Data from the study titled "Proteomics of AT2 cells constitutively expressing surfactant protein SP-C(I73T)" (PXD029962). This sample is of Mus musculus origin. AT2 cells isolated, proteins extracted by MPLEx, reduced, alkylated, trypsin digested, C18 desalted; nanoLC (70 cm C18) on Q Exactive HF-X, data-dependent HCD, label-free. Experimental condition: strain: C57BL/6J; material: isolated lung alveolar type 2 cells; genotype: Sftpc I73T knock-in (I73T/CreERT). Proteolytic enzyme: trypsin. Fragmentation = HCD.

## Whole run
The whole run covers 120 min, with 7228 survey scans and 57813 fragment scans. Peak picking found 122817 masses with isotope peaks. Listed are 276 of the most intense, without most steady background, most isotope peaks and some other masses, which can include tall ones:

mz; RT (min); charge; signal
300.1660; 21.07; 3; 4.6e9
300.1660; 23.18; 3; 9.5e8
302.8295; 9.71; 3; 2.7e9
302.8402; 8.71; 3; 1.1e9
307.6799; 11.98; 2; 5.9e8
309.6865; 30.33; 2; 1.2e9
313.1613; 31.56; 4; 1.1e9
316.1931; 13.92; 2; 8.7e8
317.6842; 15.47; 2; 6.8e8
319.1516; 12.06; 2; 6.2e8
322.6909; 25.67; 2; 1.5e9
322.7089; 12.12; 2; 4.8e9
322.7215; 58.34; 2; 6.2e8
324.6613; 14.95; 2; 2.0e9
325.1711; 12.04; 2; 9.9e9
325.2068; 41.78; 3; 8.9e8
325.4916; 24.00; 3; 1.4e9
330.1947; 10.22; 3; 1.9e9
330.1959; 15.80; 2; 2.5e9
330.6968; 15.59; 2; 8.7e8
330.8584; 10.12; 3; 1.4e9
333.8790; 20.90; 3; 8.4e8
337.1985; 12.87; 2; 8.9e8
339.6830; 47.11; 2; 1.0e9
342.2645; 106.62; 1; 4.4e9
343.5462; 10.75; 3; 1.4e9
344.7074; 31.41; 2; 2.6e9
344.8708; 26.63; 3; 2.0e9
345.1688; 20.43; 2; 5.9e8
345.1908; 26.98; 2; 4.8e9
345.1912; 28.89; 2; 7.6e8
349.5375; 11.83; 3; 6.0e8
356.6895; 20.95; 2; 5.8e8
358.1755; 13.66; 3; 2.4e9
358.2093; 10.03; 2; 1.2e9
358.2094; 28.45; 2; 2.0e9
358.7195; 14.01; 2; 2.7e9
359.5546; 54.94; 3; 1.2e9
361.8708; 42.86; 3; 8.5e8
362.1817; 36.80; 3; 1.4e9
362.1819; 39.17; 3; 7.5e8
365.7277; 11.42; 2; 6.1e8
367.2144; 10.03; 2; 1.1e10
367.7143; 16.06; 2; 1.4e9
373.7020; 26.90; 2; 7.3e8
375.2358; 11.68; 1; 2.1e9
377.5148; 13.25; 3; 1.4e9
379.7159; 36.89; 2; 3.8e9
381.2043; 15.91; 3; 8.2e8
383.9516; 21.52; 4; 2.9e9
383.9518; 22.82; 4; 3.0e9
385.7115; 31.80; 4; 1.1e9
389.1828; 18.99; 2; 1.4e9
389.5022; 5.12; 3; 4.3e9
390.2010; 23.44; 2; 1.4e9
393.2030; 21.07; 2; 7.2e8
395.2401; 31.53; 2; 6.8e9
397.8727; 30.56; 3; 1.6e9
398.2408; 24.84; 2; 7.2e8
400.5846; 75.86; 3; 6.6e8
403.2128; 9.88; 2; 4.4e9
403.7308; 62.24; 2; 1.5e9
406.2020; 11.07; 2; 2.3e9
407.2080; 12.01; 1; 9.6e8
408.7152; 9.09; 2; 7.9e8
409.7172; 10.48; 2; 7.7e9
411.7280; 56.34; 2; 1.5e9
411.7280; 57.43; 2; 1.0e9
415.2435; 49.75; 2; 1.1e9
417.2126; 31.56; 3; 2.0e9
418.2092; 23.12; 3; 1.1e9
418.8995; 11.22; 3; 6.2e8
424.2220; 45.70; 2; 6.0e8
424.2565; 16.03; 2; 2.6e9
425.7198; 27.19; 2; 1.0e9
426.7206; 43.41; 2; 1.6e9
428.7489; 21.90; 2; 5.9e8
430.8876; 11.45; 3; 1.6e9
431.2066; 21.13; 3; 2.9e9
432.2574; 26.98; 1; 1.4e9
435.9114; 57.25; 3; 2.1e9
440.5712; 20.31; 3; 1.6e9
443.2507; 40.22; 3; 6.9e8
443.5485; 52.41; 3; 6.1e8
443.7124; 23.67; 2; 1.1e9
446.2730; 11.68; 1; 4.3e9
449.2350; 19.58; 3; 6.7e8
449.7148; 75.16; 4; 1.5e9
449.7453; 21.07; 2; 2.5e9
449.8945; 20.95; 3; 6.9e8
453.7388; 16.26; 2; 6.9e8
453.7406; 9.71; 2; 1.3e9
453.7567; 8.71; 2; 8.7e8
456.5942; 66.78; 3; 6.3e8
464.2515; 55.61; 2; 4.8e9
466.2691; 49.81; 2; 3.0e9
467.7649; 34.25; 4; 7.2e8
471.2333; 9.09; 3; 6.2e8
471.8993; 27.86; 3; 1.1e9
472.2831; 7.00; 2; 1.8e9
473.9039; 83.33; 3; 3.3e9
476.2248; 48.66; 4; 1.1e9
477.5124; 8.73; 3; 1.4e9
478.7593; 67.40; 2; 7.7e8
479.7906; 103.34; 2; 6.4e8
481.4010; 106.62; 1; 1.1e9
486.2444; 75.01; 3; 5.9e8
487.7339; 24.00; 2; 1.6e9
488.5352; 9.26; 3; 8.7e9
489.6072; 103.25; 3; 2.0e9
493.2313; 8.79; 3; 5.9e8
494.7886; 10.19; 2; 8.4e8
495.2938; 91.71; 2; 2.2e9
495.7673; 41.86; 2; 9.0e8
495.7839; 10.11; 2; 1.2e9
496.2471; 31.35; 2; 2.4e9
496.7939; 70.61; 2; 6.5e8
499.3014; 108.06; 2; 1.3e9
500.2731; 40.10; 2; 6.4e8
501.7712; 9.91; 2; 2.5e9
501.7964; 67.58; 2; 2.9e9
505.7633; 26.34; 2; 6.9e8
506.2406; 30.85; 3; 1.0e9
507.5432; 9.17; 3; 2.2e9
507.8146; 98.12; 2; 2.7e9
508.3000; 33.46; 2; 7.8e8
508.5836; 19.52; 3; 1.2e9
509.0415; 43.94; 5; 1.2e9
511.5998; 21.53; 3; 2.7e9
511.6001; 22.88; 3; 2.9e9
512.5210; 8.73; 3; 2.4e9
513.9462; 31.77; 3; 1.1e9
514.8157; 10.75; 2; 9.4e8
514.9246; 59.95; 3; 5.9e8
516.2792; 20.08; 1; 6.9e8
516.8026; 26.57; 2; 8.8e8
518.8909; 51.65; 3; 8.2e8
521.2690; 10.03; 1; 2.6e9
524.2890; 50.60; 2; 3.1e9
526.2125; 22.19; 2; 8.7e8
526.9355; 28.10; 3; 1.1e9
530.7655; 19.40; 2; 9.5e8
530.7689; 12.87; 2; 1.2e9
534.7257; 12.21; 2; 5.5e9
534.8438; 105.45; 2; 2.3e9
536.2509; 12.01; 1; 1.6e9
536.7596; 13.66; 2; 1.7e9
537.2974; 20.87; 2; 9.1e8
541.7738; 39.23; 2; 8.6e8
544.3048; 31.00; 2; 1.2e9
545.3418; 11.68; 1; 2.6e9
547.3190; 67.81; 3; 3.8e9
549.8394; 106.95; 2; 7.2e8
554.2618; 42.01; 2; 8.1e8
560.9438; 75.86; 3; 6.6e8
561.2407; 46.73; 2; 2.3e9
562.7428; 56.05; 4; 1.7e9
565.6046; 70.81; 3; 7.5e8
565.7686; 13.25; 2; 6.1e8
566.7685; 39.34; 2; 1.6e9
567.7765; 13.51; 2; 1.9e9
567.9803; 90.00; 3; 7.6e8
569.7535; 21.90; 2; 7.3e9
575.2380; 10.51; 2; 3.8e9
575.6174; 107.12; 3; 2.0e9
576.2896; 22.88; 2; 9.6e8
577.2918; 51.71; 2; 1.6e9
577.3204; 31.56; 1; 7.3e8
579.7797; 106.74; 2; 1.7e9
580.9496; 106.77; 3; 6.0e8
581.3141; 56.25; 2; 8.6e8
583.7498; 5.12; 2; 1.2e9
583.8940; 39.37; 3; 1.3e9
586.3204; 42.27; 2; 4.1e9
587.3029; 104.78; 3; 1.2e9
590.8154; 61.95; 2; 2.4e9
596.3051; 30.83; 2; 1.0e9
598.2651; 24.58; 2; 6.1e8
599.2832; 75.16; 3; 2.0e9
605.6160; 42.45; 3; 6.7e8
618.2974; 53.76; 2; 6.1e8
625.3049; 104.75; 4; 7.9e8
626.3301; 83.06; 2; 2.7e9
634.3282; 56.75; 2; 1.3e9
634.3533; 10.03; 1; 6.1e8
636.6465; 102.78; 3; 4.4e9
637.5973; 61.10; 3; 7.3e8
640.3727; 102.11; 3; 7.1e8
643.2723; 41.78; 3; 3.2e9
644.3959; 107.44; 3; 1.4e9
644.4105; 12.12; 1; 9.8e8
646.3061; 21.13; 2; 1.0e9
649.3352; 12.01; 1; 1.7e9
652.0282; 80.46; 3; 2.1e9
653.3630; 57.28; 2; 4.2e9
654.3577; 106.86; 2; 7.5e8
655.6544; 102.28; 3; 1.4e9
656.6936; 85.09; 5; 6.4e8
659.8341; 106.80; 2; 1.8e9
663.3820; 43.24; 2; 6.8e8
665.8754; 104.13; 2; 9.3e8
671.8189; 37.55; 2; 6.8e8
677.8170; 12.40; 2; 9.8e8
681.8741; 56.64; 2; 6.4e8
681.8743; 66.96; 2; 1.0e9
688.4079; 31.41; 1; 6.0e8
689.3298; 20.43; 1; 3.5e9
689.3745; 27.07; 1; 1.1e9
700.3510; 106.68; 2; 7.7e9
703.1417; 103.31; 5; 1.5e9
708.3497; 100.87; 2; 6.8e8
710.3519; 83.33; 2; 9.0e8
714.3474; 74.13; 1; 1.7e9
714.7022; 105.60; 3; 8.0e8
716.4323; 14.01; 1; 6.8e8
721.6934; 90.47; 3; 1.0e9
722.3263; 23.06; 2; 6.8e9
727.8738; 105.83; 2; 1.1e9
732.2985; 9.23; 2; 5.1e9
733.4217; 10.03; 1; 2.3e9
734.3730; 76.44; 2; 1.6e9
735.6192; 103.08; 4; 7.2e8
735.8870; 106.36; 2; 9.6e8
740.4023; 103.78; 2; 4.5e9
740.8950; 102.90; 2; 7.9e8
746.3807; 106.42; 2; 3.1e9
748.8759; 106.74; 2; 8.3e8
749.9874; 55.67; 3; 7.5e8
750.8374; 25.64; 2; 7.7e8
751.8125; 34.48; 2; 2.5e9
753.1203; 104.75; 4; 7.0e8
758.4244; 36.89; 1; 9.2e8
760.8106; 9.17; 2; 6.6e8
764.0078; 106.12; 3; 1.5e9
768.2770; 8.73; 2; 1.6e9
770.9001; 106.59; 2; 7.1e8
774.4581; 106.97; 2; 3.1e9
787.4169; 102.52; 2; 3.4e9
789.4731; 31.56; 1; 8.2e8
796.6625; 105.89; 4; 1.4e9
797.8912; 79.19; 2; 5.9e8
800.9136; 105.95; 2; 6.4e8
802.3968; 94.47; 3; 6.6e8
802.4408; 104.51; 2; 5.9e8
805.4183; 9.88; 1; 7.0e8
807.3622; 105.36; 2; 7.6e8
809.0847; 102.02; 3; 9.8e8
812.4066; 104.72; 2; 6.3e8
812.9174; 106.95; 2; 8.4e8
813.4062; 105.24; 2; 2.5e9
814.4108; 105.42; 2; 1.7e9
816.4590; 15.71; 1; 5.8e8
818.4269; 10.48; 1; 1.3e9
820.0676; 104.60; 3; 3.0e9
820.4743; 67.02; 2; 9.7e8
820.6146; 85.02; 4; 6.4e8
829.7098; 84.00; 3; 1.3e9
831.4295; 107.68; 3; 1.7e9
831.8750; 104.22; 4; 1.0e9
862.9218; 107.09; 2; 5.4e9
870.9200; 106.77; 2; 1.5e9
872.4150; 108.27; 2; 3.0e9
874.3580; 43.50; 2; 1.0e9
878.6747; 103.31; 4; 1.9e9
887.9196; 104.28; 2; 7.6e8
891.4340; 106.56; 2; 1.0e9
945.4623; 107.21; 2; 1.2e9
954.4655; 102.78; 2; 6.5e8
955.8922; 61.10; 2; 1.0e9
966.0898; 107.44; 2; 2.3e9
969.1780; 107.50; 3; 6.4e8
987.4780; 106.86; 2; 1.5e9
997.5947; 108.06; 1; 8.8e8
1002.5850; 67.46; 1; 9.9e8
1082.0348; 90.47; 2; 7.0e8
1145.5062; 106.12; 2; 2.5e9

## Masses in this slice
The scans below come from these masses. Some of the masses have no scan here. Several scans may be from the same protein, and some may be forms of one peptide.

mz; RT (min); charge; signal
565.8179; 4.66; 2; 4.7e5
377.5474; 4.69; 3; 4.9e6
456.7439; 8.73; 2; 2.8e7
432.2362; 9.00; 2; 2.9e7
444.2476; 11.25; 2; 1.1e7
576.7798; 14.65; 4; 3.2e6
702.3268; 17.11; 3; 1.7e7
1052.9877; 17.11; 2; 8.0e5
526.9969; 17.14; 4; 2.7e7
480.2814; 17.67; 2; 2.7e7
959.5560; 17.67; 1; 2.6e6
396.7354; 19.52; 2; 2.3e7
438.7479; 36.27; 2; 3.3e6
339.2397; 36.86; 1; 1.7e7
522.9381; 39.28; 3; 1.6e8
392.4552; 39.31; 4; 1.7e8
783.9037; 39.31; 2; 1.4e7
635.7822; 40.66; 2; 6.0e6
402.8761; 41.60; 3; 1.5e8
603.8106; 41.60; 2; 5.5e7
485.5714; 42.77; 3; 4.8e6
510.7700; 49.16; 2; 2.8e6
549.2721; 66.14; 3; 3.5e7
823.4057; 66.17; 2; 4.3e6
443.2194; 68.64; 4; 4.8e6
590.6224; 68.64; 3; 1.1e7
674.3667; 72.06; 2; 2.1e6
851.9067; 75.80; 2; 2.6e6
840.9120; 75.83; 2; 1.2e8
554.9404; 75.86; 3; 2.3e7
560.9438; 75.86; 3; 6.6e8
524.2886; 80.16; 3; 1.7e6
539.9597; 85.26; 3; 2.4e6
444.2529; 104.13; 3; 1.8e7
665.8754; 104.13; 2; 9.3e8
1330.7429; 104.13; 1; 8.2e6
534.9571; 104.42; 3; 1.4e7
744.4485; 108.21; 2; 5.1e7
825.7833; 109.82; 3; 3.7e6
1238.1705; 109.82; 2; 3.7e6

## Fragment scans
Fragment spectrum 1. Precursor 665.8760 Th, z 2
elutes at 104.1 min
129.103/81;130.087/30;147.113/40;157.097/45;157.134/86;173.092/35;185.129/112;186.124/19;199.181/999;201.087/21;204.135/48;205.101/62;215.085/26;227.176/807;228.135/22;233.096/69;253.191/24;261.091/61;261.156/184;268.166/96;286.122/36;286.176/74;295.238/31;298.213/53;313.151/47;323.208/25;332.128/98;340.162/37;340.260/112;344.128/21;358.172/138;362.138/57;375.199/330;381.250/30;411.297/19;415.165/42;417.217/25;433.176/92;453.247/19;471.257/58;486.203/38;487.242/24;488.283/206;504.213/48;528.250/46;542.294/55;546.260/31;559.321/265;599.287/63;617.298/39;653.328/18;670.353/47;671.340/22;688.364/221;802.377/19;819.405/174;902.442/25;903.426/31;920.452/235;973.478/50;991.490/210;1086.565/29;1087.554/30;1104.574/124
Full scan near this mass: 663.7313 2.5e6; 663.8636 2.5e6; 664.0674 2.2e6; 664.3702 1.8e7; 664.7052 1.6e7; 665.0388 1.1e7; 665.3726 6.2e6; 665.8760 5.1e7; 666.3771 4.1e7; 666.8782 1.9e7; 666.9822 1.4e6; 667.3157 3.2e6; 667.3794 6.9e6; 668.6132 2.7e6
Fragment assignments:
y1-H2O 129.103
y1-NH3 130.087
y1 147.113
int LA-CO 157.134
int AT 173.092
int LA 185.129
y2-H2O 186.124
a2 199.181
int EA 201.087
y2 204.135
int TM-CO 205.101
int TM-H2O 215.085
b2 227.176
int LN 228.135
int TM 233.096
int ME 261.091
y3 261.156
int LAT-H2O 268.166
int LAT 286.176
int LLA 298.213
int MEA 332.128
b3 340.260
int TME-H2O 344.128
y4-NH3 358.172
int TME 362.138
y4 375.199
b4 411.297
int LATM 417.217
int ATME 433.176
y5-NH3 471.257
y10-H2O^2+ 487.242
y5 488.283
y6-NH3 542.294
y6 559.321
y7-H2O 670.353
y7-NH3 671.340
y7 688.364
y8-NH3 802.377
y8 819.405
y9-H2O 902.442
y9-NH3 903.426
y9 920.452
y10-H2O 973.478
y10 991.490
y11-H2O 1086.565
y11-NH3 1087.554
y11 1104.574
Proposed sequence: LLLATMEALNGGK
Reliability: firm, 99%
From: Aldehyde dehydrogenase 1A1 (Aldh1a1, P24549)

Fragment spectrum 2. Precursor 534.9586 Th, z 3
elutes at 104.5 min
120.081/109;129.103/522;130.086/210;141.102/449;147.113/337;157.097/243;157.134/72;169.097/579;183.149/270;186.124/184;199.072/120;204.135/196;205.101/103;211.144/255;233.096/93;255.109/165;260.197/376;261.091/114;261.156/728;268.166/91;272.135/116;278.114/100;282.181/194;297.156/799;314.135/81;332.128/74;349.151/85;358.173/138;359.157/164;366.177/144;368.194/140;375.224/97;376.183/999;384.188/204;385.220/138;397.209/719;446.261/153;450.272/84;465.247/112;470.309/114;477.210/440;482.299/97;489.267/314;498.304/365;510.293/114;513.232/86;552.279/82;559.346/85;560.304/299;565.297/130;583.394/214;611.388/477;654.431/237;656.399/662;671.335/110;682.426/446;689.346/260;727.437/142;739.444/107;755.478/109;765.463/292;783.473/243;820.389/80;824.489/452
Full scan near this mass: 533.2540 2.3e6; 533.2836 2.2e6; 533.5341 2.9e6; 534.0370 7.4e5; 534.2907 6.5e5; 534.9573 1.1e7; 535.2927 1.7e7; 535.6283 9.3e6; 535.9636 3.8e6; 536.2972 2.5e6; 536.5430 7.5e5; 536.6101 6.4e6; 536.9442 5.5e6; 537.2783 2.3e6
Against scan 1, the neutral mass is about 272.12 Da heavier. Shared peaks include that scan's y1, y2 and y3.
Fragment assignments:
y1-H2O 129.103
y1-NH3 130.086
y1 147.113
y2-H2O 186.124
y2 204.135
b2-NH3 255.109
y3 261.156
b2 272.135
int MEA 332.128
y4-H2O 358.173
y4-NH3 359.157
b3-NH3 368.194
y4 376.183
b3 385.220
a4 470.309
y5 489.267
b4 498.304
y6 560.304
a5 583.394
b5 611.388
a6 654.431
y7-H2O 671.335
b6 682.426
y7 689.346
a7 755.478
b7-H2O 765.463
b7 783.473
y8 820.389
Proposed sequence: DRLLLATMEALN(+0.98)GGK
Reliability: firm, 99%
From: Aldehyde dehydrogenase 1A1 (Aldh1a1, P24549)

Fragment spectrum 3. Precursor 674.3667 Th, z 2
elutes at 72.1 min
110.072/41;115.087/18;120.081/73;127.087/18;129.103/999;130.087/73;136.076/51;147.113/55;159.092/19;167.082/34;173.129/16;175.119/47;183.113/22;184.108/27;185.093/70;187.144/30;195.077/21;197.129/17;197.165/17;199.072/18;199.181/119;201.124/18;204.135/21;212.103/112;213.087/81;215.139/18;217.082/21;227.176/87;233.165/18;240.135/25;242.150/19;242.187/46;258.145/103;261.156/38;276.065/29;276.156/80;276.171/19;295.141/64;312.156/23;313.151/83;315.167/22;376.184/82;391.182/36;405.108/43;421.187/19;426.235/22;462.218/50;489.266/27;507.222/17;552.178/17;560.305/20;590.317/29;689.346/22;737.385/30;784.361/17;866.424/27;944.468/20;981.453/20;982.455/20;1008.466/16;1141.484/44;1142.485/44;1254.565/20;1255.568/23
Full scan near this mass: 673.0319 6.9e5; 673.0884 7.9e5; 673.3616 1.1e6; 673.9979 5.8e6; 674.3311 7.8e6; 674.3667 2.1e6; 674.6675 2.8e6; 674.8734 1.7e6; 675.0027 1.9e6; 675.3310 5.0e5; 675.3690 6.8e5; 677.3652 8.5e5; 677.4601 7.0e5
Relative to scan 1, this peptide measures about 16.98 Da heavier. Recurring here: that scan's b2, y1, y2 and y3. Shifted by that mass: that scan's y10 to 1008.466.
Fragment assignments:
y1-H2O 129.103
y1-NH3 130.087
y1 147.113
a2 199.181
y2 204.135
b2 227.176
y3 261.156
y4 376.184
y5 489.266
y6 560.305
y7 689.346
y10-CH4SO 944.468
y10 1008.466
Proposed sequence: LLLATM(+15.99)EALN(+0.98)GGK
Reliability: firm, 99%
From: Aldehyde dehydrogenase 1A1 (Aldh1a1, P24549)

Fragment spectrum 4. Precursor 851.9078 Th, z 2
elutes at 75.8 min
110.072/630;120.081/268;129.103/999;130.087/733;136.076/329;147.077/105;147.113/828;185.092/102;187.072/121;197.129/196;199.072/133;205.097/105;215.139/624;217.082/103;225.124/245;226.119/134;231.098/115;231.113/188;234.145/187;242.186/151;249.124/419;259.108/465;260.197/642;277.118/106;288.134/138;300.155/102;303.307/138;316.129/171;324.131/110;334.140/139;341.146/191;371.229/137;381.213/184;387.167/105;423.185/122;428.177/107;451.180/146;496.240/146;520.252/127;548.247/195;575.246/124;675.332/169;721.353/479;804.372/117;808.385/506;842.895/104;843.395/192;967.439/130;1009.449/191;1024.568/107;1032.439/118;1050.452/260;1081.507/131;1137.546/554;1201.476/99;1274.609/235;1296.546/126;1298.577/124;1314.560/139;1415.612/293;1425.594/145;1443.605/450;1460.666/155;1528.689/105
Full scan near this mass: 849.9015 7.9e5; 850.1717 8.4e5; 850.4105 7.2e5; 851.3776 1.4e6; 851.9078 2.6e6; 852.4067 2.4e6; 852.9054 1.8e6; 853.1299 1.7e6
Fragment assignments:
imm(H) 110.072
y1-H2O 129.103
y1-NH3 130.087
imm(Y) 136.076
y1 147.113
int GE 187.072
a2 215.139
b2-H2O 225.124
int TE 231.098
y2-H2O 242.186
y2 260.197
b3 300.155
int GEH 324.131
y3-H2O 371.229
int LYE(+21.98) 428.177
b5-H2O 548.247
y6 804.372
precursor-H2O^2+ 842.895
precursor-NH3^2+ 843.395
y7 967.439
b9-H2O 1032.439
b9 1050.452
y9 1137.546
y10 1274.609
b11-H2O 1296.546
b11 1314.560
a12 1415.612
b12-H2O 1425.594
b12 1443.605
y12 1460.666
Proposed sequence: ELGEHGLYEYTELK with a sodium ion in place of a proton (+21.982 Da); the site is not settled
Reliability: good, 90%
From: Aldehyde dehydrogenase 1A1 (Aldh1a1, P24549) (or a close relative)

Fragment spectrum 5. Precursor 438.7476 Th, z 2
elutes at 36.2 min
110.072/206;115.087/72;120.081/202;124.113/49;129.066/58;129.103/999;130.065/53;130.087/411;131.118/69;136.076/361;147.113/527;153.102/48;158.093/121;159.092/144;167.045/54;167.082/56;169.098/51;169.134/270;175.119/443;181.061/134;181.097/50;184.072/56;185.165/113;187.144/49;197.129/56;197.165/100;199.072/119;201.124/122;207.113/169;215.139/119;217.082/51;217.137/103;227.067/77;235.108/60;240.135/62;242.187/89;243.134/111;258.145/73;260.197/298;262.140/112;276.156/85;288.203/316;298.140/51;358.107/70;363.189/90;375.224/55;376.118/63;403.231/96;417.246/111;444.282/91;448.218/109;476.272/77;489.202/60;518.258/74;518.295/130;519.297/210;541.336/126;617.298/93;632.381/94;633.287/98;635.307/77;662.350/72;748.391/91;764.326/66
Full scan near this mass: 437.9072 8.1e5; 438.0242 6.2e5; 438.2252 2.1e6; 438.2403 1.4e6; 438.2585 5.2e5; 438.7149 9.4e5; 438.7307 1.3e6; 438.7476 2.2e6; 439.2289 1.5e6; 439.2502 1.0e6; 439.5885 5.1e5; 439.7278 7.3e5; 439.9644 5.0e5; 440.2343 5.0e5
Fragment assignments:
y1-H2O 129.103
y1-NH3 130.087
y1 147.113
b2 242.187
y2-H2O 258.145
y2 276.156
y3 375.224
y5-H2O 617.298
y5 635.307
y6 748.391
Proposed sequence: KLMEVEK
Reliability: fair, 65%
Lower-ranked matches: KLEMDLK [speculative, 10%]; another sequence or form [speculative, 25%]

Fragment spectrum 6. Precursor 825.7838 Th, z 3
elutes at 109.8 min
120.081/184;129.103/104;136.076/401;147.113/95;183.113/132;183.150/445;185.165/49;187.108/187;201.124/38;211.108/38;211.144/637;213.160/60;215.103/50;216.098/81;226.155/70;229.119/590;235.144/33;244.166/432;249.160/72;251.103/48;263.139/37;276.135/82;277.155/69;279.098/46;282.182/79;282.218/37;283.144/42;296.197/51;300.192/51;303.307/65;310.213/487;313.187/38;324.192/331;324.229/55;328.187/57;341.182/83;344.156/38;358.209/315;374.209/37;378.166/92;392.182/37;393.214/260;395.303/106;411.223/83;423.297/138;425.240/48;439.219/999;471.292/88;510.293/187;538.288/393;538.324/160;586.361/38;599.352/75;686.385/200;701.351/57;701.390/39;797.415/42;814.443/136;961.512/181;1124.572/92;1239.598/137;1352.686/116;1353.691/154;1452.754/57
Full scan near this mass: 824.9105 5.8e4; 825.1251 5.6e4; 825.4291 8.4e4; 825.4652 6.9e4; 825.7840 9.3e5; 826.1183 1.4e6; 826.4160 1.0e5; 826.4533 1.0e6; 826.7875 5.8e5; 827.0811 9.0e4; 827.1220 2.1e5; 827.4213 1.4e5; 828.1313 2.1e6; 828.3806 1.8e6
Fragment assignments:
imm(F) 120.081
y1-H2O 129.103
imm(Y) 136.076
y1 147.113
a2 183.113
int LP-CO 183.150
int VL-CO 185.165
int DV-CO 187.108
int LD-CO 201.124
b2 211.108
int LP 211.144
int VL 213.160
int DV 215.103
int QS 216.098
y2-H2O 226.155
int LD 229.119
int VY-CO 235.144
y2 244.166
int YL-CO 249.160
int DY-CO 251.103
int VY 263.139
int FQ 276.135
int YL 277.155
int DY 279.098
a3 296.197
int PLV 310.213
b3 324.192
int LPL 324.229
int VLD 328.187
y3-NH3 341.182
int QSQ 344.156
y3 358.209
int YLP 374.209
int DVY 378.166
int IDY 392.182
a4 411.223
int LPLV 423.297
b4 439.219
y4 471.292
a5 510.293
b5 538.288
int PLVID 538.324
y5 599.352
y6 686.385
b6 701.351
int PLVIDY 701.390
b7-NH3 797.415
b7 814.443
y8 961.512
y9 1124.572
y10 1239.598
y11 1352.686
y11 iso1 1353.691
Proposed sequence: (-17.03)-QVLDVYLPLVIDYFQSQINPK
Reliability: firm, 99%
From: Pulmonary surfactant-associated protein B (Sftpb, P50405)

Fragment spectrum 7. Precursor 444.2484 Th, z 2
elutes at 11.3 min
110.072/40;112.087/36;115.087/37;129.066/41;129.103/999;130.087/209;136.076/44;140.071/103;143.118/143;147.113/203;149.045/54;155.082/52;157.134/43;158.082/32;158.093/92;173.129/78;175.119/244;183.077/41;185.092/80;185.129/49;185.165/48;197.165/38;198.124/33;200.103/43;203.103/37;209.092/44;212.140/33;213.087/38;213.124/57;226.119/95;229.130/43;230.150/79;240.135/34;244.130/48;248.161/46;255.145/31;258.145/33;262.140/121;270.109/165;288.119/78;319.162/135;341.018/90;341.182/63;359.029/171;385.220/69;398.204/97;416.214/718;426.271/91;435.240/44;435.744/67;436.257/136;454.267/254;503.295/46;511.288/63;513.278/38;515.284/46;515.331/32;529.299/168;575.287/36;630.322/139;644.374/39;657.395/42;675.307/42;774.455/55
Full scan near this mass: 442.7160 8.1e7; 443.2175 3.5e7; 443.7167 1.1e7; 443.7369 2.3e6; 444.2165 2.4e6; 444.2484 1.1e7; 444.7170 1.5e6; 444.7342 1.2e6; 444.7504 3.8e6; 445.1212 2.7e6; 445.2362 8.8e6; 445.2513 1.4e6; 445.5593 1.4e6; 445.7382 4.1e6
Fragment assignments:
y1-H2O 129.103
y1-NH3 130.087
y1 147.113
a2 203.103
b2-H2O 213.087
y2-H2O 244.130
y2 262.140
int PGD 270.109
y3 319.162
b3-H2O 341.182
y4-H2O 398.204
y4 416.214
precursor-H2O^2+ 435.240
b4-H2O 454.267
y5-H2O 511.288
y5 529.299
y6 657.395
Proposed sequence: ETKLPGDK
Reliability: firm, 99%
From: Calnexin (Canx, P35564)

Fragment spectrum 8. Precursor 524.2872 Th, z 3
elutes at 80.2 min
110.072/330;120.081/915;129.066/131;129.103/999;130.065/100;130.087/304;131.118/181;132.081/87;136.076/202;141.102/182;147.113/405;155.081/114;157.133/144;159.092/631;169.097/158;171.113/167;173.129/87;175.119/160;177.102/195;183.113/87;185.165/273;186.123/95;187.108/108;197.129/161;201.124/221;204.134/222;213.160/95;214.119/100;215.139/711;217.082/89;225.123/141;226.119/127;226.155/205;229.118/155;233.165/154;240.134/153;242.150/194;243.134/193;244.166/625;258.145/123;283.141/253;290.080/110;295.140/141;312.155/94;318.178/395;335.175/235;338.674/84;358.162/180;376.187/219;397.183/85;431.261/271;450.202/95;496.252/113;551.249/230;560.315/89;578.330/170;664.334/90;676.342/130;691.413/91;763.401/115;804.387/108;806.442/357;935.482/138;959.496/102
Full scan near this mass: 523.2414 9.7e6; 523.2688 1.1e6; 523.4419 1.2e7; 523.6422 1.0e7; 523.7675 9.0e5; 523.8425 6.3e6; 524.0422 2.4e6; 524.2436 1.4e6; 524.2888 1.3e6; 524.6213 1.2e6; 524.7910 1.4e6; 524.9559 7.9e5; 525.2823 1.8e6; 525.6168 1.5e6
Fragment assignments:
y1-H2O 129.103
y1-NH3 130.087
y1 147.113
imm(W) 159.092
b2-NH3 225.123
y2-H2O 226.155
b2 242.150
y2 244.166
y8 959.496
Proposed sequence: LQALWNAC(+57.02)EKLPK
Reliability: good, 90%
From: Rho GTPase-activating protein 44 (Arhgap44, Q5SSM3)
Probably mixed in: LEDLFIGNK, 2+, precursor 524.79. Ions: b2 243.134, y3 318.178, b3 358.162, y4 431.261, y5 578.330, y6 691.413, y7 806.442, y8 935.482

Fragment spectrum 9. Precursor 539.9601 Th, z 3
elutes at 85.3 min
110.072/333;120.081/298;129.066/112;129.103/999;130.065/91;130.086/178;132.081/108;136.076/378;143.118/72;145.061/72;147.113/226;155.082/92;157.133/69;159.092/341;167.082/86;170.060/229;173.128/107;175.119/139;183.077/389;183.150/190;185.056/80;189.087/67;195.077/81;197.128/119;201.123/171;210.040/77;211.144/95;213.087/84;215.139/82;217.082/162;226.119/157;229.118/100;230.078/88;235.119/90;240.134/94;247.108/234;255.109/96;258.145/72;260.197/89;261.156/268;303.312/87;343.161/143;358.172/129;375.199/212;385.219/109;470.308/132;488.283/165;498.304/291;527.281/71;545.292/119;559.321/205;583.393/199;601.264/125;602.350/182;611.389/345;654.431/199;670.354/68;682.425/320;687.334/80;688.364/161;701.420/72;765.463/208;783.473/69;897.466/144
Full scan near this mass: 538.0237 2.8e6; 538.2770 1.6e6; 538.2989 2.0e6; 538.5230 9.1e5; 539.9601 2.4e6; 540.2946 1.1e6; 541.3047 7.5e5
Relative to scan 2, the neutral mass is about 15.00 Da heavier. The peaks in common include that scan's b3, b4, b5, b6, b7, y1 and y3.
Fragment assignments:
y1-H2O 129.103
y1-NH3 130.086
y1 147.113
b2-NH3 255.109
y3 261.156
y4-NH3 358.172
y4 375.199
b3 385.219
a4 470.308
y5 488.283
b4 498.304
y6 559.321
a5 583.393
b5 611.389
a6 654.431
y7-H2O 670.354
b6 682.425
y7 688.364
b7-H2O 765.463
b7 783.473
Proposed sequence: DRLLLATM(+15.99)EALNGGK
Reliability: firm, 99%
From: Aldehyde dehydrogenase 1A1 (Aldh1a1, P24549)

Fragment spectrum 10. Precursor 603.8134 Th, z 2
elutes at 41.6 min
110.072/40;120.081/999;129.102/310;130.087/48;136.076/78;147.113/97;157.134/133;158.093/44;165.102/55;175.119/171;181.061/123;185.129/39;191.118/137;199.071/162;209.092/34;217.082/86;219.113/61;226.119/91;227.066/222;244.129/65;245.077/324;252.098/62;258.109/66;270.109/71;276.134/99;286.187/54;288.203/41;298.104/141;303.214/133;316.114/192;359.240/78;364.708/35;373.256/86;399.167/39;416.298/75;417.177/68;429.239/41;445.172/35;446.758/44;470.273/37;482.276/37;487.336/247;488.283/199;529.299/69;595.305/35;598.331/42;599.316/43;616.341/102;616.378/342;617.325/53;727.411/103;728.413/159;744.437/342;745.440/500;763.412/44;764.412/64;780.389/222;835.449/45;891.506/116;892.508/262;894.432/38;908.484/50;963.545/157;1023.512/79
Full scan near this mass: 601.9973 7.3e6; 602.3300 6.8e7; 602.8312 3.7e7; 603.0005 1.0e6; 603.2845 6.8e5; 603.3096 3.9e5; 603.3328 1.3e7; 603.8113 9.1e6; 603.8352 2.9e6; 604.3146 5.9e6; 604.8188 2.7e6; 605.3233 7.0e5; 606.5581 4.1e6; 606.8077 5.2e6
Fragment assignments:
imm(F) 120.081
y1-H2O 129.102
y1-NH3 130.087
y1 147.113
int AI-CO 157.134
int AI 185.129
int AF-CO 191.118
a2 217.082
int AF 219.113
b2-H2O 227.066
b2 245.077
int QE 258.109
int FQ 276.134
y2-NH3 286.187
b3-H2O 298.104
y2 303.214
b3 316.114
y3 416.298
b4-H2O 445.172
int EAIR 470.273
y4 487.336
y5 616.378
y6-NH3 727.411
y6 744.437
y7 891.506
Proposed sequence: EDAFQEAIRK
Reliability: firm, 99%
From: Pulmonary surfactant-associated protein B (Sftpb, P50405)

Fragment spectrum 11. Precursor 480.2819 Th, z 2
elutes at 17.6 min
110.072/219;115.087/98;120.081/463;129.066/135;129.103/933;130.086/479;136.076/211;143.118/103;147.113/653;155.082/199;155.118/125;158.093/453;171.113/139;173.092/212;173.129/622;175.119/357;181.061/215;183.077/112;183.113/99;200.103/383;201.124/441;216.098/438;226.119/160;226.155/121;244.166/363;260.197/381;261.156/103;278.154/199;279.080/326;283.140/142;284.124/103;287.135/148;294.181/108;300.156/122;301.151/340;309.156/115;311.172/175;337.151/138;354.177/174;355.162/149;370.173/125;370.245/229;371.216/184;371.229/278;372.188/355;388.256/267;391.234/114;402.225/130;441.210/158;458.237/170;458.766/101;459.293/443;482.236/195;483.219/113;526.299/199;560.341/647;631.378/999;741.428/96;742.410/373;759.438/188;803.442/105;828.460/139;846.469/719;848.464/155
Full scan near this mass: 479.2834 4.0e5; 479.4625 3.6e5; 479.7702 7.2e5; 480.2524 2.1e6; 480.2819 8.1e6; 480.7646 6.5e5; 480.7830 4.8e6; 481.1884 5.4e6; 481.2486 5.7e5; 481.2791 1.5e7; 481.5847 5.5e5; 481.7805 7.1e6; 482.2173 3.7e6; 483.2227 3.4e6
Fragment assignments:
y1-H2O 129.103
y1-NH3 130.086
y1 147.113
int AT-H2O 155.082
int AT 173.092
a2 173.129
b2-H2O 183.113
int QA 200.103
b2 201.124
int SQ 216.098
y2 260.197
int QAT-H2O 283.140
int SQA 287.135
int QAT 301.151
b3-H2O 311.172
y3-H2O 370.245
y7-H2O^2+ 371.216
y3-NH3 371.229
int QATA 372.188
y3 388.256
y4 459.293
y5 560.341
y6 631.378
y7-H2O 741.428
y7-NH3 742.410
y7 759.438
y8-H2O 828.460
y8 846.469
Proposed sequence: ISQATAQIK
Reliability: firm, 99%
From: Syntaxin-12 (Stx12, Q9ER00)

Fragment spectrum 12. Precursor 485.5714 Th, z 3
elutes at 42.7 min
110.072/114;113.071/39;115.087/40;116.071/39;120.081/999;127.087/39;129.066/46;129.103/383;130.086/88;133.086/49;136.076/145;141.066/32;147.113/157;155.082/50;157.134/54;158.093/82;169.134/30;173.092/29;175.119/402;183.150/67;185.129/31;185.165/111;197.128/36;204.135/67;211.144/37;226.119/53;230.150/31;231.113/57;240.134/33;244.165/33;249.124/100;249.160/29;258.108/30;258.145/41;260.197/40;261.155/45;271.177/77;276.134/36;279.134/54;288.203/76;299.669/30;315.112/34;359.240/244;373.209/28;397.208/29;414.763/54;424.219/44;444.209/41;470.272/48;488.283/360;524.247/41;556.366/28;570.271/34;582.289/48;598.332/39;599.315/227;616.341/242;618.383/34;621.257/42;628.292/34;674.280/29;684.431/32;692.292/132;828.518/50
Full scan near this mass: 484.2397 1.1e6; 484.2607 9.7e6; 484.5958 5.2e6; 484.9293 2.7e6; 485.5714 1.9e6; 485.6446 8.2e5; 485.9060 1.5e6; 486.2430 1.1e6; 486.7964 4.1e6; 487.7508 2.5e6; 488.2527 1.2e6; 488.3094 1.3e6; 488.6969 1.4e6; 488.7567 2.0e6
Fragment assignments:
imm(F) 120.081
int AI-CO 157.134
y1-NH3 158.093
y1 175.119
int AI 185.129
int TK 230.150
int KE-H2O 240.134
int QE 258.108
int KE 258.145
y2-NH3 271.177
int FQ 276.134
y2 288.203
y5-H2O^2+ 299.669
y3 359.240
int KEDA 444.209
y4-H2O 470.272
y4 488.283
y5-H2O 598.332
y5-NH3 599.315
y5 616.341
b5 621.257
b6-CH4SO 628.292
b6-H2O 674.280
b6 692.292
Proposed sequence: M(+15.99)TKEDAFQEAIR
Reliability: firm, 99%
From: Pulmonary surfactant-associated protein B (Sftpb, P50405)

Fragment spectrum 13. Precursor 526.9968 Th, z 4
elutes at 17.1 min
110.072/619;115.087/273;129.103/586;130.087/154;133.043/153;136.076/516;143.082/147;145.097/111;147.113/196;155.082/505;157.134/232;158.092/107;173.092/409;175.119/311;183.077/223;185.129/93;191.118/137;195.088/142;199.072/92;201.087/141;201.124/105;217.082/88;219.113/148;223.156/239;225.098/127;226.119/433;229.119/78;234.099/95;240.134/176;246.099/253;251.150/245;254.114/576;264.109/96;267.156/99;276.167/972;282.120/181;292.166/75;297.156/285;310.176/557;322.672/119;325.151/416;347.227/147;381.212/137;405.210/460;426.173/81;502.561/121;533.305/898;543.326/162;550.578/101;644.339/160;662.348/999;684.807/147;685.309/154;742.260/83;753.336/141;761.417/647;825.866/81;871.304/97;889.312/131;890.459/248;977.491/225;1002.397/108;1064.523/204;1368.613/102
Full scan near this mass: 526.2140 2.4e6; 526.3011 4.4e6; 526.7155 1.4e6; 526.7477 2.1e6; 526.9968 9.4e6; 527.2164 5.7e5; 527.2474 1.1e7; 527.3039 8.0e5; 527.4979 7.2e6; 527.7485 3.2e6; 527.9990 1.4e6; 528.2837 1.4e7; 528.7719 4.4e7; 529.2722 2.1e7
Fragment assignments:
imm(H) 110.072
int AA-CO 115.087
imm(C(cam)) 133.043
int AA 143.082
int AL-CO 157.134
y1-NH3 158.092
a2 173.092
y1 175.119
b2-H2O 183.077
int AL 185.129
int HG 195.088
int SE-H2O 199.072
b2 201.087
int EV-CO 201.124
int SE 217.082
int SH 225.098
int EV 229.119
b3-H2O 254.114
int GSH-H2O 264.109
y4^2+ 267.156
y2 276.167
int GSH 282.120
y5-H2O^2+ 322.672
b4-H2O 325.151
y6^2+ 381.212
y3 405.210
y13^3+ 502.561
y4 533.305
y15^3+ 550.578
y5-H2O 644.339
y5 662.348
y12^2+ 684.807
y12^2+ iso1 685.309
y13^2+ 753.336
y6 761.417
y7 890.459
y8 977.491
y9 1064.523
y12 1368.613
Proposed sequence: EAAALGSHGSC(+57.02)SSEVEKETR
Reliability: firm, 99%
From: V-type proton ATPase subunit G 1 (Atp6v1g1, Q9CR51)

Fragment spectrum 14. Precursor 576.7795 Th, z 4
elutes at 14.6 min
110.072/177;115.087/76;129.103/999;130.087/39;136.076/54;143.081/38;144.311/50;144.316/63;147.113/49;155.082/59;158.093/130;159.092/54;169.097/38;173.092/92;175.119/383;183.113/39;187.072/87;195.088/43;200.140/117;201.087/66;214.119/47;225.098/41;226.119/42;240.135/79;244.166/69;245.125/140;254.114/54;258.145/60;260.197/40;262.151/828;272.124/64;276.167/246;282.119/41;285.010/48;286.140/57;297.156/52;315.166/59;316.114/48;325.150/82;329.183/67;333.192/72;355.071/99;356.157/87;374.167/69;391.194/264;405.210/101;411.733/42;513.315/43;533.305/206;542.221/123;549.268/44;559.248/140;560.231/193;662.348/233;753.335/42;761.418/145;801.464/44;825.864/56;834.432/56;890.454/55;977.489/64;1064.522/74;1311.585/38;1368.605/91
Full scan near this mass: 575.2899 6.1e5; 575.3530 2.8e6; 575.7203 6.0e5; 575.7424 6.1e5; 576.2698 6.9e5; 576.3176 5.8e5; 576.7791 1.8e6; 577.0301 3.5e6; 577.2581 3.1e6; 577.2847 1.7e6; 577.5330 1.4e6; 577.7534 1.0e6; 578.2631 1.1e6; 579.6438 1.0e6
Against scan 13, the neutral mass is about 199.13 Da heavier. Shared peaks include that scan's y4, y5, y6, y7, y8, y9, y12 and y13^2+.
Fragment assignments:
imm(H) 110.072
y1-NH3 158.093
y1 175.119
b2-NH3 183.113
b2 200.140
int AAA 214.119
int LGS-H2O 240.135
int EAA-H2O 254.114
int LGS 258.145
int EAA 272.124
y2 276.167
int GSH 282.119
b3 329.183
y3 405.210
y4 533.305
y5 662.348
y13^2+ 753.335
y6 761.418
y7 890.454
y8 977.489
y9 1064.522
y11 1311.585
y12 1368.605
Proposed sequence: AKEAAALGSHGSC(+57.02)SSEVEKETR
Reliability: firm, 99%
From: V-type proton ATPase subunit G 1 (Atp6v1g1, Q9CR51)

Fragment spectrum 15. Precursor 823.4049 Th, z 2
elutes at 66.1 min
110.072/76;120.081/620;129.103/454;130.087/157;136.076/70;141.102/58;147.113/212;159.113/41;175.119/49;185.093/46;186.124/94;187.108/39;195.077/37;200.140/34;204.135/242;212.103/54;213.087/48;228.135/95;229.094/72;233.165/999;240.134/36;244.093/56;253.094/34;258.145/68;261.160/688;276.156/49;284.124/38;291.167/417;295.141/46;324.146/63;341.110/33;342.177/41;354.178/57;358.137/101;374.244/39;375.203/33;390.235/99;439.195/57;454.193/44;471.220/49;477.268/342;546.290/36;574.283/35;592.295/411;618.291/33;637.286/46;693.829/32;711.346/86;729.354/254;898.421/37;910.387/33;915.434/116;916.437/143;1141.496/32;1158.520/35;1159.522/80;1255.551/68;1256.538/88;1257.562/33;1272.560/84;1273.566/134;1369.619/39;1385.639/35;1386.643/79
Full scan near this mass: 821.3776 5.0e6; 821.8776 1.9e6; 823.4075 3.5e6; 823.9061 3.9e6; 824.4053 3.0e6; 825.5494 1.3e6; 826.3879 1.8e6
Fragment assignments:
imm(H) 110.072
imm(F) 120.081
y1-H2O 129.103
y1-NH3 130.087
y1 147.113
y2-H2O 186.124
y2-NH3 187.108
int IN-CO 200.140
y2 204.135
int IN 228.135
int NN 229.094
a2 233.165
int NE 244.093
int HN(+0.98) 253.094
b2 261.160
y3 291.167
int WH 324.146
int INN 342.177
int NNE 358.137
b3 374.244
int FIN 375.203
y4 390.235
int HN(+0.98)SV 439.195
int INNE 471.220
y5 477.268
y6-H2O 574.283
y6 592.295
y7-H2O 711.346
y7 729.354
y8 915.434
y10-NH3 1141.496
y10 1158.520
y11 1272.560
y12 1385.639
Proposed sequence: IFINNEWHN(+0.98)SVSGK
Reliability: firm, 99%
From: Aldehyde dehydrogenase 1A1 (Aldh1a1, P24549)

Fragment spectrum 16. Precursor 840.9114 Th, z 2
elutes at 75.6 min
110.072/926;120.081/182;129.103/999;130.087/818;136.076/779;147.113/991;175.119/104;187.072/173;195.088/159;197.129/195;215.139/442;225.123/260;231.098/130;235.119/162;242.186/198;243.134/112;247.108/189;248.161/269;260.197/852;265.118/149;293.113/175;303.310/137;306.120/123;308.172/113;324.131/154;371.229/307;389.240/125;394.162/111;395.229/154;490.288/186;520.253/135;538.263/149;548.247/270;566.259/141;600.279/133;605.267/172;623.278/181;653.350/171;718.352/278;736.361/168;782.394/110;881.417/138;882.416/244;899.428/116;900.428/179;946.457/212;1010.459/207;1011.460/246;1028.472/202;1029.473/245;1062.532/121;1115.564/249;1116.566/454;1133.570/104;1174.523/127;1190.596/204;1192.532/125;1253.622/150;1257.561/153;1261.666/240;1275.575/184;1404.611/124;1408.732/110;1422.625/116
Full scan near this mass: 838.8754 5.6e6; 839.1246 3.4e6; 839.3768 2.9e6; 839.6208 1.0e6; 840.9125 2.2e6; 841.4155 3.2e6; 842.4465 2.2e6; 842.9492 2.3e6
Compared with scan 4, this peptide measures about 21.99 Da lighter. The peaks in common include scan 4's y1 and y2. Shifted by that mass: scan 4's b9 to 1028.472, y6 to 782.394, y9 to 1115.564.
Fragment assignments:
imm(H) 110.072
y1-H2O 129.103
y1-NH3 130.087
imm(Y) 136.076
y1 147.113
int GE 187.072
int HG 195.088
a2 215.139
b2-H2O 225.123
int TE 231.098
y2-H2O 242.186
b2 243.134
int YT-H2O 247.108
y2 260.197
int YT 265.118
int YE 293.113
int GEH-H2O 306.120
int HGL 308.172
int GEH 324.131
y3-H2O 371.229
y3 389.240
int EYT 394.162
y4 490.288
a5 538.263
b5-H2O 548.247
b5 566.259
b6-H2O 605.267
b6 623.278
y5 653.350
b7-H2O 718.352
b7 736.361
y6 782.394
b8-H2O 881.417
b8 899.428
b9-H2O 1010.459
b9-H2O iso1 1011.460
b9 1028.472
b9 iso1 1029.473
y9 1115.564
Proposed sequence: ELGEHGLYEYTELK
Reliability: firm, 99%
From: Aldehyde dehydrogenase 1A1 (Aldh1a1, P24549) (or a close relative)

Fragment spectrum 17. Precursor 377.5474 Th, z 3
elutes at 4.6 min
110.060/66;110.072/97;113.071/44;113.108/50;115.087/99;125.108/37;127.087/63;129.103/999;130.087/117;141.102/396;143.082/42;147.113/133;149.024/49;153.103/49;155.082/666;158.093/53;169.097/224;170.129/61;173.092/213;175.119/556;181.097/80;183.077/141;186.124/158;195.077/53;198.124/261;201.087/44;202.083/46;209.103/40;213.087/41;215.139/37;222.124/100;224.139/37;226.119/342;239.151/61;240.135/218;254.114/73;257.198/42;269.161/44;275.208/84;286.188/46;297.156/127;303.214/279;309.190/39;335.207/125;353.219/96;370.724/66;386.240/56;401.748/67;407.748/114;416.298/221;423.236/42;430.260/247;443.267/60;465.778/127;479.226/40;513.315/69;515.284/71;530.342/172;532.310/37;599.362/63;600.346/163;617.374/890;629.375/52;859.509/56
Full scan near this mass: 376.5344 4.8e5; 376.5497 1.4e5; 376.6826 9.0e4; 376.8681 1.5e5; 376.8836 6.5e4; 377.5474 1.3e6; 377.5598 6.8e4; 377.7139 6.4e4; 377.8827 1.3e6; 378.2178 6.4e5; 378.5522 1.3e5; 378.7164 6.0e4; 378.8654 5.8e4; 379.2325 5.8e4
Fragment assignments:
y1-NH3 158.093
a2 173.092
y1 175.119
b2-H2O 183.077
b2 201.087
b3-H2O 254.114
y2-NH3 286.188
y2 303.214
y5^2+ 309.190
y6^2+ 401.748
y3 416.298
y7^2+ 430.260
y8^2+ 465.778
y4-NH3 513.315
y4 530.342
y5-H2O 599.362
y5-NH3 600.346
y5 617.374
y7 859.509
Proposed sequence: EAAGK(+57.02)SNLKR
Reliability: good, 90%
From: Aldehyde dehydrogenase 1A1 (Aldh1a1, P24549) (or a close relative)

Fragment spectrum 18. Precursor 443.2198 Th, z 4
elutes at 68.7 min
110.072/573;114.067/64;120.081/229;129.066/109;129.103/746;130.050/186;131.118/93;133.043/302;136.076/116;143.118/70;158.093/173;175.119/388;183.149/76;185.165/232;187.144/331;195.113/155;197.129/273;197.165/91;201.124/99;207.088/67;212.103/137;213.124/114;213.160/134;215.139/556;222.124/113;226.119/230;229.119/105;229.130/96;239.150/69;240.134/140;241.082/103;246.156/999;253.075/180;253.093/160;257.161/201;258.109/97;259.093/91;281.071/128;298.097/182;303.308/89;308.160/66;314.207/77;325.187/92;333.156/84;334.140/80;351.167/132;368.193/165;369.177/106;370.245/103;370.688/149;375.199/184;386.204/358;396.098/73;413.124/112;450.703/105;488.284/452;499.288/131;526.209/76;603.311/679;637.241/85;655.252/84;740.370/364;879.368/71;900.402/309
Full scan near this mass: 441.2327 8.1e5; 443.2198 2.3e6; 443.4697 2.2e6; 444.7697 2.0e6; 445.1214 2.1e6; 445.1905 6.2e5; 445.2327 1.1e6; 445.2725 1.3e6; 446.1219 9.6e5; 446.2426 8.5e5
Fragment assignments:
imm(H) 110.072
imm(C(cam)) 133.043
y1-NH3 158.093
y1 175.119
int DL-CO 201.124
int DL 229.119
y2-NH3 229.130
b2-H2O 239.150
b2-NH3 240.134
int EE-H2O 241.082
y2 246.156
int HD 253.093
b2 257.161
int QE 258.109
int EE 259.093
int C(+57.02)H 298.097
b3-H2O 368.193
b3-NH3 369.177
y6^2+ 370.688
y3 375.199
b3 386.204
int C(+57.02)HD 413.124
y7^2+ 450.703
y4 488.284
b4 499.288
int IC(+57.02)HD 526.209
y5 603.311
y6 740.370
y7 900.402
Proposed sequence: KQELEEIC(+57.02)HDLEAR
Reliability: firm, 99%
From: Myosin-9 (Myh9, Q8VDD5)

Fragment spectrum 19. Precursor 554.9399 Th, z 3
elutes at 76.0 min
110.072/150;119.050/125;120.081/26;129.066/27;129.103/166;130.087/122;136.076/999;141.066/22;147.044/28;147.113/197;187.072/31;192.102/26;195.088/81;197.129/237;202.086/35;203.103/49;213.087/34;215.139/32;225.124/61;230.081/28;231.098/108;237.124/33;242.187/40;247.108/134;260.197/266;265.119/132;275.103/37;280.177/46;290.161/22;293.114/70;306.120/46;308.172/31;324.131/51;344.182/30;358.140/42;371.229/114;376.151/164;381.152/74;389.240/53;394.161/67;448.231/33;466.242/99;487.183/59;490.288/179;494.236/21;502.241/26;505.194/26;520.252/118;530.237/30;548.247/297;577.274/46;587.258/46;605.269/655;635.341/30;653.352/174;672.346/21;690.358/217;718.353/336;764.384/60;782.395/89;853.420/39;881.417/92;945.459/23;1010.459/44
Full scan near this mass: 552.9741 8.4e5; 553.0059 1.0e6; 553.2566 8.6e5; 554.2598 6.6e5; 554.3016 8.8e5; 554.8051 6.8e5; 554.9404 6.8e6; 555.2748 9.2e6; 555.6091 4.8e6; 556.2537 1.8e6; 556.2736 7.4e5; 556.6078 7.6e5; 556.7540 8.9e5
Fragment assignments:
imm(H) 110.072
y1-H2O 129.103
y1-NH3 130.087
imm(Y) 136.076
y1 147.113
int HG 195.088
int TE-CO 203.103
int TE-H2O 213.087
a2 215.139
b2-H2O 225.124
int TE 231.098
int YT-CO 237.124
y2-H2O 242.187
int YT-H2O 247.108
y2 260.197
int YT 265.119
int YE-H2O 275.103
int YE 293.114
int GE(-18.01)H 306.120
int HGL 308.172
int TEL 344.182
y3-H2O 371.229
int EYT-H2O 376.151
y3 389.240
int EYT 394.161
y4 490.288
a5 520.252
b5-H2O 530.237
b5 548.247
a6 577.274
b6 605.269
y5-H2O 635.341
y5 653.352
a7 690.358
b7 718.353
y6-H2O 764.384
y6 782.395
a8 853.420
b8 881.417
y7 945.459
b9 1010.459
Proposed sequence: ELGE(-18.01)HGLYEYTELK
Reliability: tentative, 45%
Lower-ranked matches: E(-18.01)LGEHGLYEYTELK [tentative, 40%]; another sequence or form [speculative, 15%]
From: Aldehyde dehydrogenase 1A1 (Aldh1a1, P24549) (or a close relative)

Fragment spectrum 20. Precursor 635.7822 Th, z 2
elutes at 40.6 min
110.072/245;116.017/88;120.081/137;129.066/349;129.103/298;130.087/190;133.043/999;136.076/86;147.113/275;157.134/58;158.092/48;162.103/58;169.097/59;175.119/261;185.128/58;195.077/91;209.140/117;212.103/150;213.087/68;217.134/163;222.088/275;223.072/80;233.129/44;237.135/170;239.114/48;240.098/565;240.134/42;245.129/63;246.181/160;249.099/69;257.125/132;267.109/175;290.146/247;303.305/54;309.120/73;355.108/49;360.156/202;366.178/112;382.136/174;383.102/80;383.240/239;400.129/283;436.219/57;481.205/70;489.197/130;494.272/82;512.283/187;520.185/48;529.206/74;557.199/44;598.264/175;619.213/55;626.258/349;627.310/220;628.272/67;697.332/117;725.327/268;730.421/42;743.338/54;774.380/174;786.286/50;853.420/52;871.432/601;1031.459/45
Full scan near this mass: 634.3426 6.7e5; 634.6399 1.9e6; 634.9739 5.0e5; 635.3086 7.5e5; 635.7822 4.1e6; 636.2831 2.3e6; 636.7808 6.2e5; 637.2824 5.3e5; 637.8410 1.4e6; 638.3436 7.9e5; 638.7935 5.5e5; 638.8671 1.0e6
Fragment assignments: none made
Proposed sequence: no reliable match

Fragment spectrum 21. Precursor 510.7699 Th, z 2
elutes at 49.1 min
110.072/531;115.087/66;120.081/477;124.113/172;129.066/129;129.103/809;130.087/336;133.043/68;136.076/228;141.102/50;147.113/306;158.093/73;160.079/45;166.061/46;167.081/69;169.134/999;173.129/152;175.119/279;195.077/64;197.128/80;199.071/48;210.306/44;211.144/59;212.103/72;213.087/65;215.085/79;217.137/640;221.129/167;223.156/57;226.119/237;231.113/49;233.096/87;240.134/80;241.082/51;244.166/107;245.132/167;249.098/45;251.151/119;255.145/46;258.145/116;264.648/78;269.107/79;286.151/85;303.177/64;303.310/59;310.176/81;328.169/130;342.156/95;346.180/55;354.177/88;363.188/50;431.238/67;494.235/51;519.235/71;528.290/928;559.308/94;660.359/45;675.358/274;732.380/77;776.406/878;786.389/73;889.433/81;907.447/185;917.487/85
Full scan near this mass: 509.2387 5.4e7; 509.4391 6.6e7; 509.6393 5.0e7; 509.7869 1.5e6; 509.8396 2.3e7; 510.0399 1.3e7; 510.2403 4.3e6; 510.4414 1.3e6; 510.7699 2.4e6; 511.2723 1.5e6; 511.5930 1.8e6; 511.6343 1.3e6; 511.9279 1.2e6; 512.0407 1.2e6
Fragment assignments:
imm(F) 120.081
y1-NH3 158.093
y1 175.119
int MT-H2O 215.085
a2 217.137
int PQ 226.119
int MT 233.096
b2 245.132
y4^2+ 264.648
y2-NH3 286.151
y2 303.177
b3-H2O 328.169
b3 346.180
int PQQ 354.177
y3 431.238
y4 528.290
y5 675.358
y6 776.406
y7-H2O 889.433
y7 907.447
Proposed sequence: IMTFPQQR
Reliability: firm, 99%
From: sn-1-specific diacylglycerol lipase ABHD11 (Abhd11, Q8K4F5)

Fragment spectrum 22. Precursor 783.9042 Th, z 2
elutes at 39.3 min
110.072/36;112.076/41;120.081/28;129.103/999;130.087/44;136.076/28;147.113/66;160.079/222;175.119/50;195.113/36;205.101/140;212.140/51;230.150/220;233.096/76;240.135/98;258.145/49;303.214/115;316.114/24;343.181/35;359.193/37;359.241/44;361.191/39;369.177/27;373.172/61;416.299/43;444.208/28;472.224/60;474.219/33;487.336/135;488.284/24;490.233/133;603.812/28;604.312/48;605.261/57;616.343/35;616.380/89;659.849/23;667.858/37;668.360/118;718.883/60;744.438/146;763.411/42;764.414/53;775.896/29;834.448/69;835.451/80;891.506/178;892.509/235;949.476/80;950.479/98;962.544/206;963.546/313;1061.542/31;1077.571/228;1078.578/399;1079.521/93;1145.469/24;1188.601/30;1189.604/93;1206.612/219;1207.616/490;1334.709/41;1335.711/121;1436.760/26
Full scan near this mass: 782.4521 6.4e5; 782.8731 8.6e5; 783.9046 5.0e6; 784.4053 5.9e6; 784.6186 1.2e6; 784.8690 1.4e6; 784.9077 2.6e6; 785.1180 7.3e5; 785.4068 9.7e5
Against scan 10, the neutral mass is about 360.18 Da heavier. Recurring here: that scan's y1, y2, y3, y4, y5, y6 and y7. Moved by the same mass: that scan's b2 to 605.261 (b5 here).
Fragment assignments:
imm(F) 120.081
y1-H2O 129.103
y1-NH3 130.087
y1 147.113
a2 205.101
b2 233.096
y2 303.214
int EDA 316.114
b3-H2O 343.181
int TKE 359.193
b3 361.191
int KED 373.172
y3 416.299
int KEDA 444.208
b4-H2O 472.224
int TKED 474.219
y4 487.336
b4 490.233
y10^2+ 603.812
b5 605.261
y5 616.380
y11^2+ 667.858
y6 744.438
y7 891.506
y8 962.544
y9 1077.571
y10-H2O 1188.601
y10 1206.612
y11 1334.709
Proposed sequence: MTKEDAFQEAIRK
Reliability: firm, 99%
From: Pulmonary surfactant-associated protein B (Sftpb, P50405)

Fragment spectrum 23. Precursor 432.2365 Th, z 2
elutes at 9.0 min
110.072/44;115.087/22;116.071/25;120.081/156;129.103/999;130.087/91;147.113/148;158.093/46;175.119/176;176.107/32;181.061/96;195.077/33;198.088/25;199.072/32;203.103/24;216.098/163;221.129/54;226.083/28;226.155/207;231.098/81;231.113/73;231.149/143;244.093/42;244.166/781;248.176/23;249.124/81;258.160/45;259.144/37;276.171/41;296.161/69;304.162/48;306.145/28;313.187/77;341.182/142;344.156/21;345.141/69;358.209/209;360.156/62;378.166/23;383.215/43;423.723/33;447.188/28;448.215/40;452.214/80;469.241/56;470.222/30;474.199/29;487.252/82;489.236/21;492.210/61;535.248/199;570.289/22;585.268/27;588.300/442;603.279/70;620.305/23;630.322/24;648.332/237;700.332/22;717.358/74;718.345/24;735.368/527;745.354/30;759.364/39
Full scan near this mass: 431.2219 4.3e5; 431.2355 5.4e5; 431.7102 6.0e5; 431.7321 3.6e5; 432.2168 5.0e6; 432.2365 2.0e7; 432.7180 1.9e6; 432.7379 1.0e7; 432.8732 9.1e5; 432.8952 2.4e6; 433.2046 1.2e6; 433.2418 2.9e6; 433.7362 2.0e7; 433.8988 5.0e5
Fragment assignments:
imm(F) 120.081
y1-H2O 129.103
y1-NH3 130.087
y1 147.113
int TE-CO 203.103
int EN-CO 216.098
int FT-CO 221.129
int EN-H2O 226.083
y2-H2O 226.155
int TE 231.098
int FT-H2O 231.113
int EN 244.093
y2 244.166
a2 248.176
int FT 249.124
b2-H2O 258.160
b2-NH3 259.144
b2 276.171
y3-NH3 341.182
int TEN 345.141
y3 358.209
int FTE-H2O 360.156
int FTE 378.166
precursor-NH3^2+ 423.723
y4-H2O 469.241
y4-NH3 470.222
y4 487.252
b4-NH3 489.236
int FTEN 492.210
y5-H2O 570.289
y5 588.300
b5-NH3 603.279
b5 620.305
b6-NH3 700.332
b6 717.358
y6-NH3 718.345
y6 735.368
Proposed sequence: KFTENPK
Reliability: firm, 99%
From: Hydroxyacyl-coenzyme A dehydrogenase, mitochondrial (Hadh, Q61425)

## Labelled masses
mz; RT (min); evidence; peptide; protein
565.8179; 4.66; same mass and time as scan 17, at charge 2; EAAGK(+57.02)SNLKR; Aldh1a1 (or a close relative)
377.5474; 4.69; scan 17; EAAGK(+57.02)SNLKR; Aldh1a1 (or a close relative)
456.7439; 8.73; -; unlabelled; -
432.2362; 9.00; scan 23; KFTENPK; Hadh
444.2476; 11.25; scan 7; ETKLPGDK; Canx
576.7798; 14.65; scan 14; AKEAAALGSHGSC(+57.02)SSEVEKETR; Atp6v1g1
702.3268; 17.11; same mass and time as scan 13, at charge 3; EAAALGSHGSC(+57.02)SSEVEKETR; Atp6v1g1
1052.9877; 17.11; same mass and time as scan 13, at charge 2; EAAALGSHGSC(+57.02)SSEVEKETR; Atp6v1g1
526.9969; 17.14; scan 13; EAAALGSHGSC(+57.02)SSEVEKETR; Atp6v1g1
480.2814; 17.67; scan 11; ISQATAQIK; Stx12
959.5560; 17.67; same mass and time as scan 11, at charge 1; ISQATAQIK; Stx12
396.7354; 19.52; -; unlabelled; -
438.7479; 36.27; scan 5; KLMEVEK (uncertain); -
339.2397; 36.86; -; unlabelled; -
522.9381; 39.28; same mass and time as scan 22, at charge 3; MTKEDAFQEAIRK; Sftpb
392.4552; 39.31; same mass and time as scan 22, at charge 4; MTKEDAFQEAIRK; Sftpb
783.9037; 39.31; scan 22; MTKEDAFQEAIRK; Sftpb
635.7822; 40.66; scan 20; unlabelled; -
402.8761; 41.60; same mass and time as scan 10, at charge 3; EDAFQEAIRK; Sftpb
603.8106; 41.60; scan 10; EDAFQEAIRK; Sftpb
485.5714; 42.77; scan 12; M(+15.99)TKEDAFQEAIR; Sftpb
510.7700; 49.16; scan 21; IMTFPQQR; Abhd11
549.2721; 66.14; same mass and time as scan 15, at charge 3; IFINNEWHN(+0.98)SVSGK; Aldh1a1
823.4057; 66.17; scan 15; IFINNEWHN(+0.98)SVSGK; Aldh1a1
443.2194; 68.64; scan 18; KQELEEIC(+57.02)HDLEAR; Myh9
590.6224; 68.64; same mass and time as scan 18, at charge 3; KQELEEIC(+57.02)HDLEAR; Myh9
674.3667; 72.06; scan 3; LLLATM(+15.99)EALN(+0.98)GGK; Aldh1a1
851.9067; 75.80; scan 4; ELGEHGLYEYTELK plus a sodium ion in place of a proton (+21.982 Da), site not determined; Aldh1a1 (or a close relative)
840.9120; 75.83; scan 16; ELGEHGLYEYTELK; Aldh1a1 (or a close relative)
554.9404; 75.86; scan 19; ELGE(-18.01)HGLYEYTELK (site uncertain); Aldh1a1 (or a close relative)
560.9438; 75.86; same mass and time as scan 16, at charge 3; ELGEHGLYEYTELK; Aldh1a1 (or a close relative)
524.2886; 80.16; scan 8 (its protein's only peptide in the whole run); LQALWNAC(+57.02)EKLPK; Arhgap44 (rests on one peptide)
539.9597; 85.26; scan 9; DRLLLATM(+15.99)EALNGGK; Aldh1a1
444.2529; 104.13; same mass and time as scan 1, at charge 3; LLLATMEALNGGK; Aldh1a1
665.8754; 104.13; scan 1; LLLATMEALNGGK; Aldh1a1
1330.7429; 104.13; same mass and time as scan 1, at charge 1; LLLATMEALNGGK; Aldh1a1
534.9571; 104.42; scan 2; DRLLLATMEALN(+0.98)GGK; Aldh1a1
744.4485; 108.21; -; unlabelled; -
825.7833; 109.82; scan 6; (-17.03)-QVLDVYLPLVIDYFQSQINPK; Sftpb
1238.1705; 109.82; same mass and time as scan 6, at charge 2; (-17.03)-QVLDVYLPLVIDYFQSQINPK; Sftpb

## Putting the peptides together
- Scans 1, 2, 3, 4, 9, 15, 16, 17 and 19: 5 peptides of Aldehyde dehydrogenase 1A1 (Aldh1a1, P24549). These scans cover residues 23-36, 99-113, 256-265 and 477-490 of its 501 residues. 2 of the peptides could also come from a close relative.
- Scans 6, 10, 12 and 22: 4 peptides of Pulmonary surfactant-associated protein B (Sftpb, P50405). These scans cover residues 81-93 and 113-133 of its 377 residues.
- Scans 13 and 14: 2 peptides of V-type proton ATPase subunit G 1 (Atp6v1g1, Q9CR51). These scans cover residues 57-78 of its 118 residues.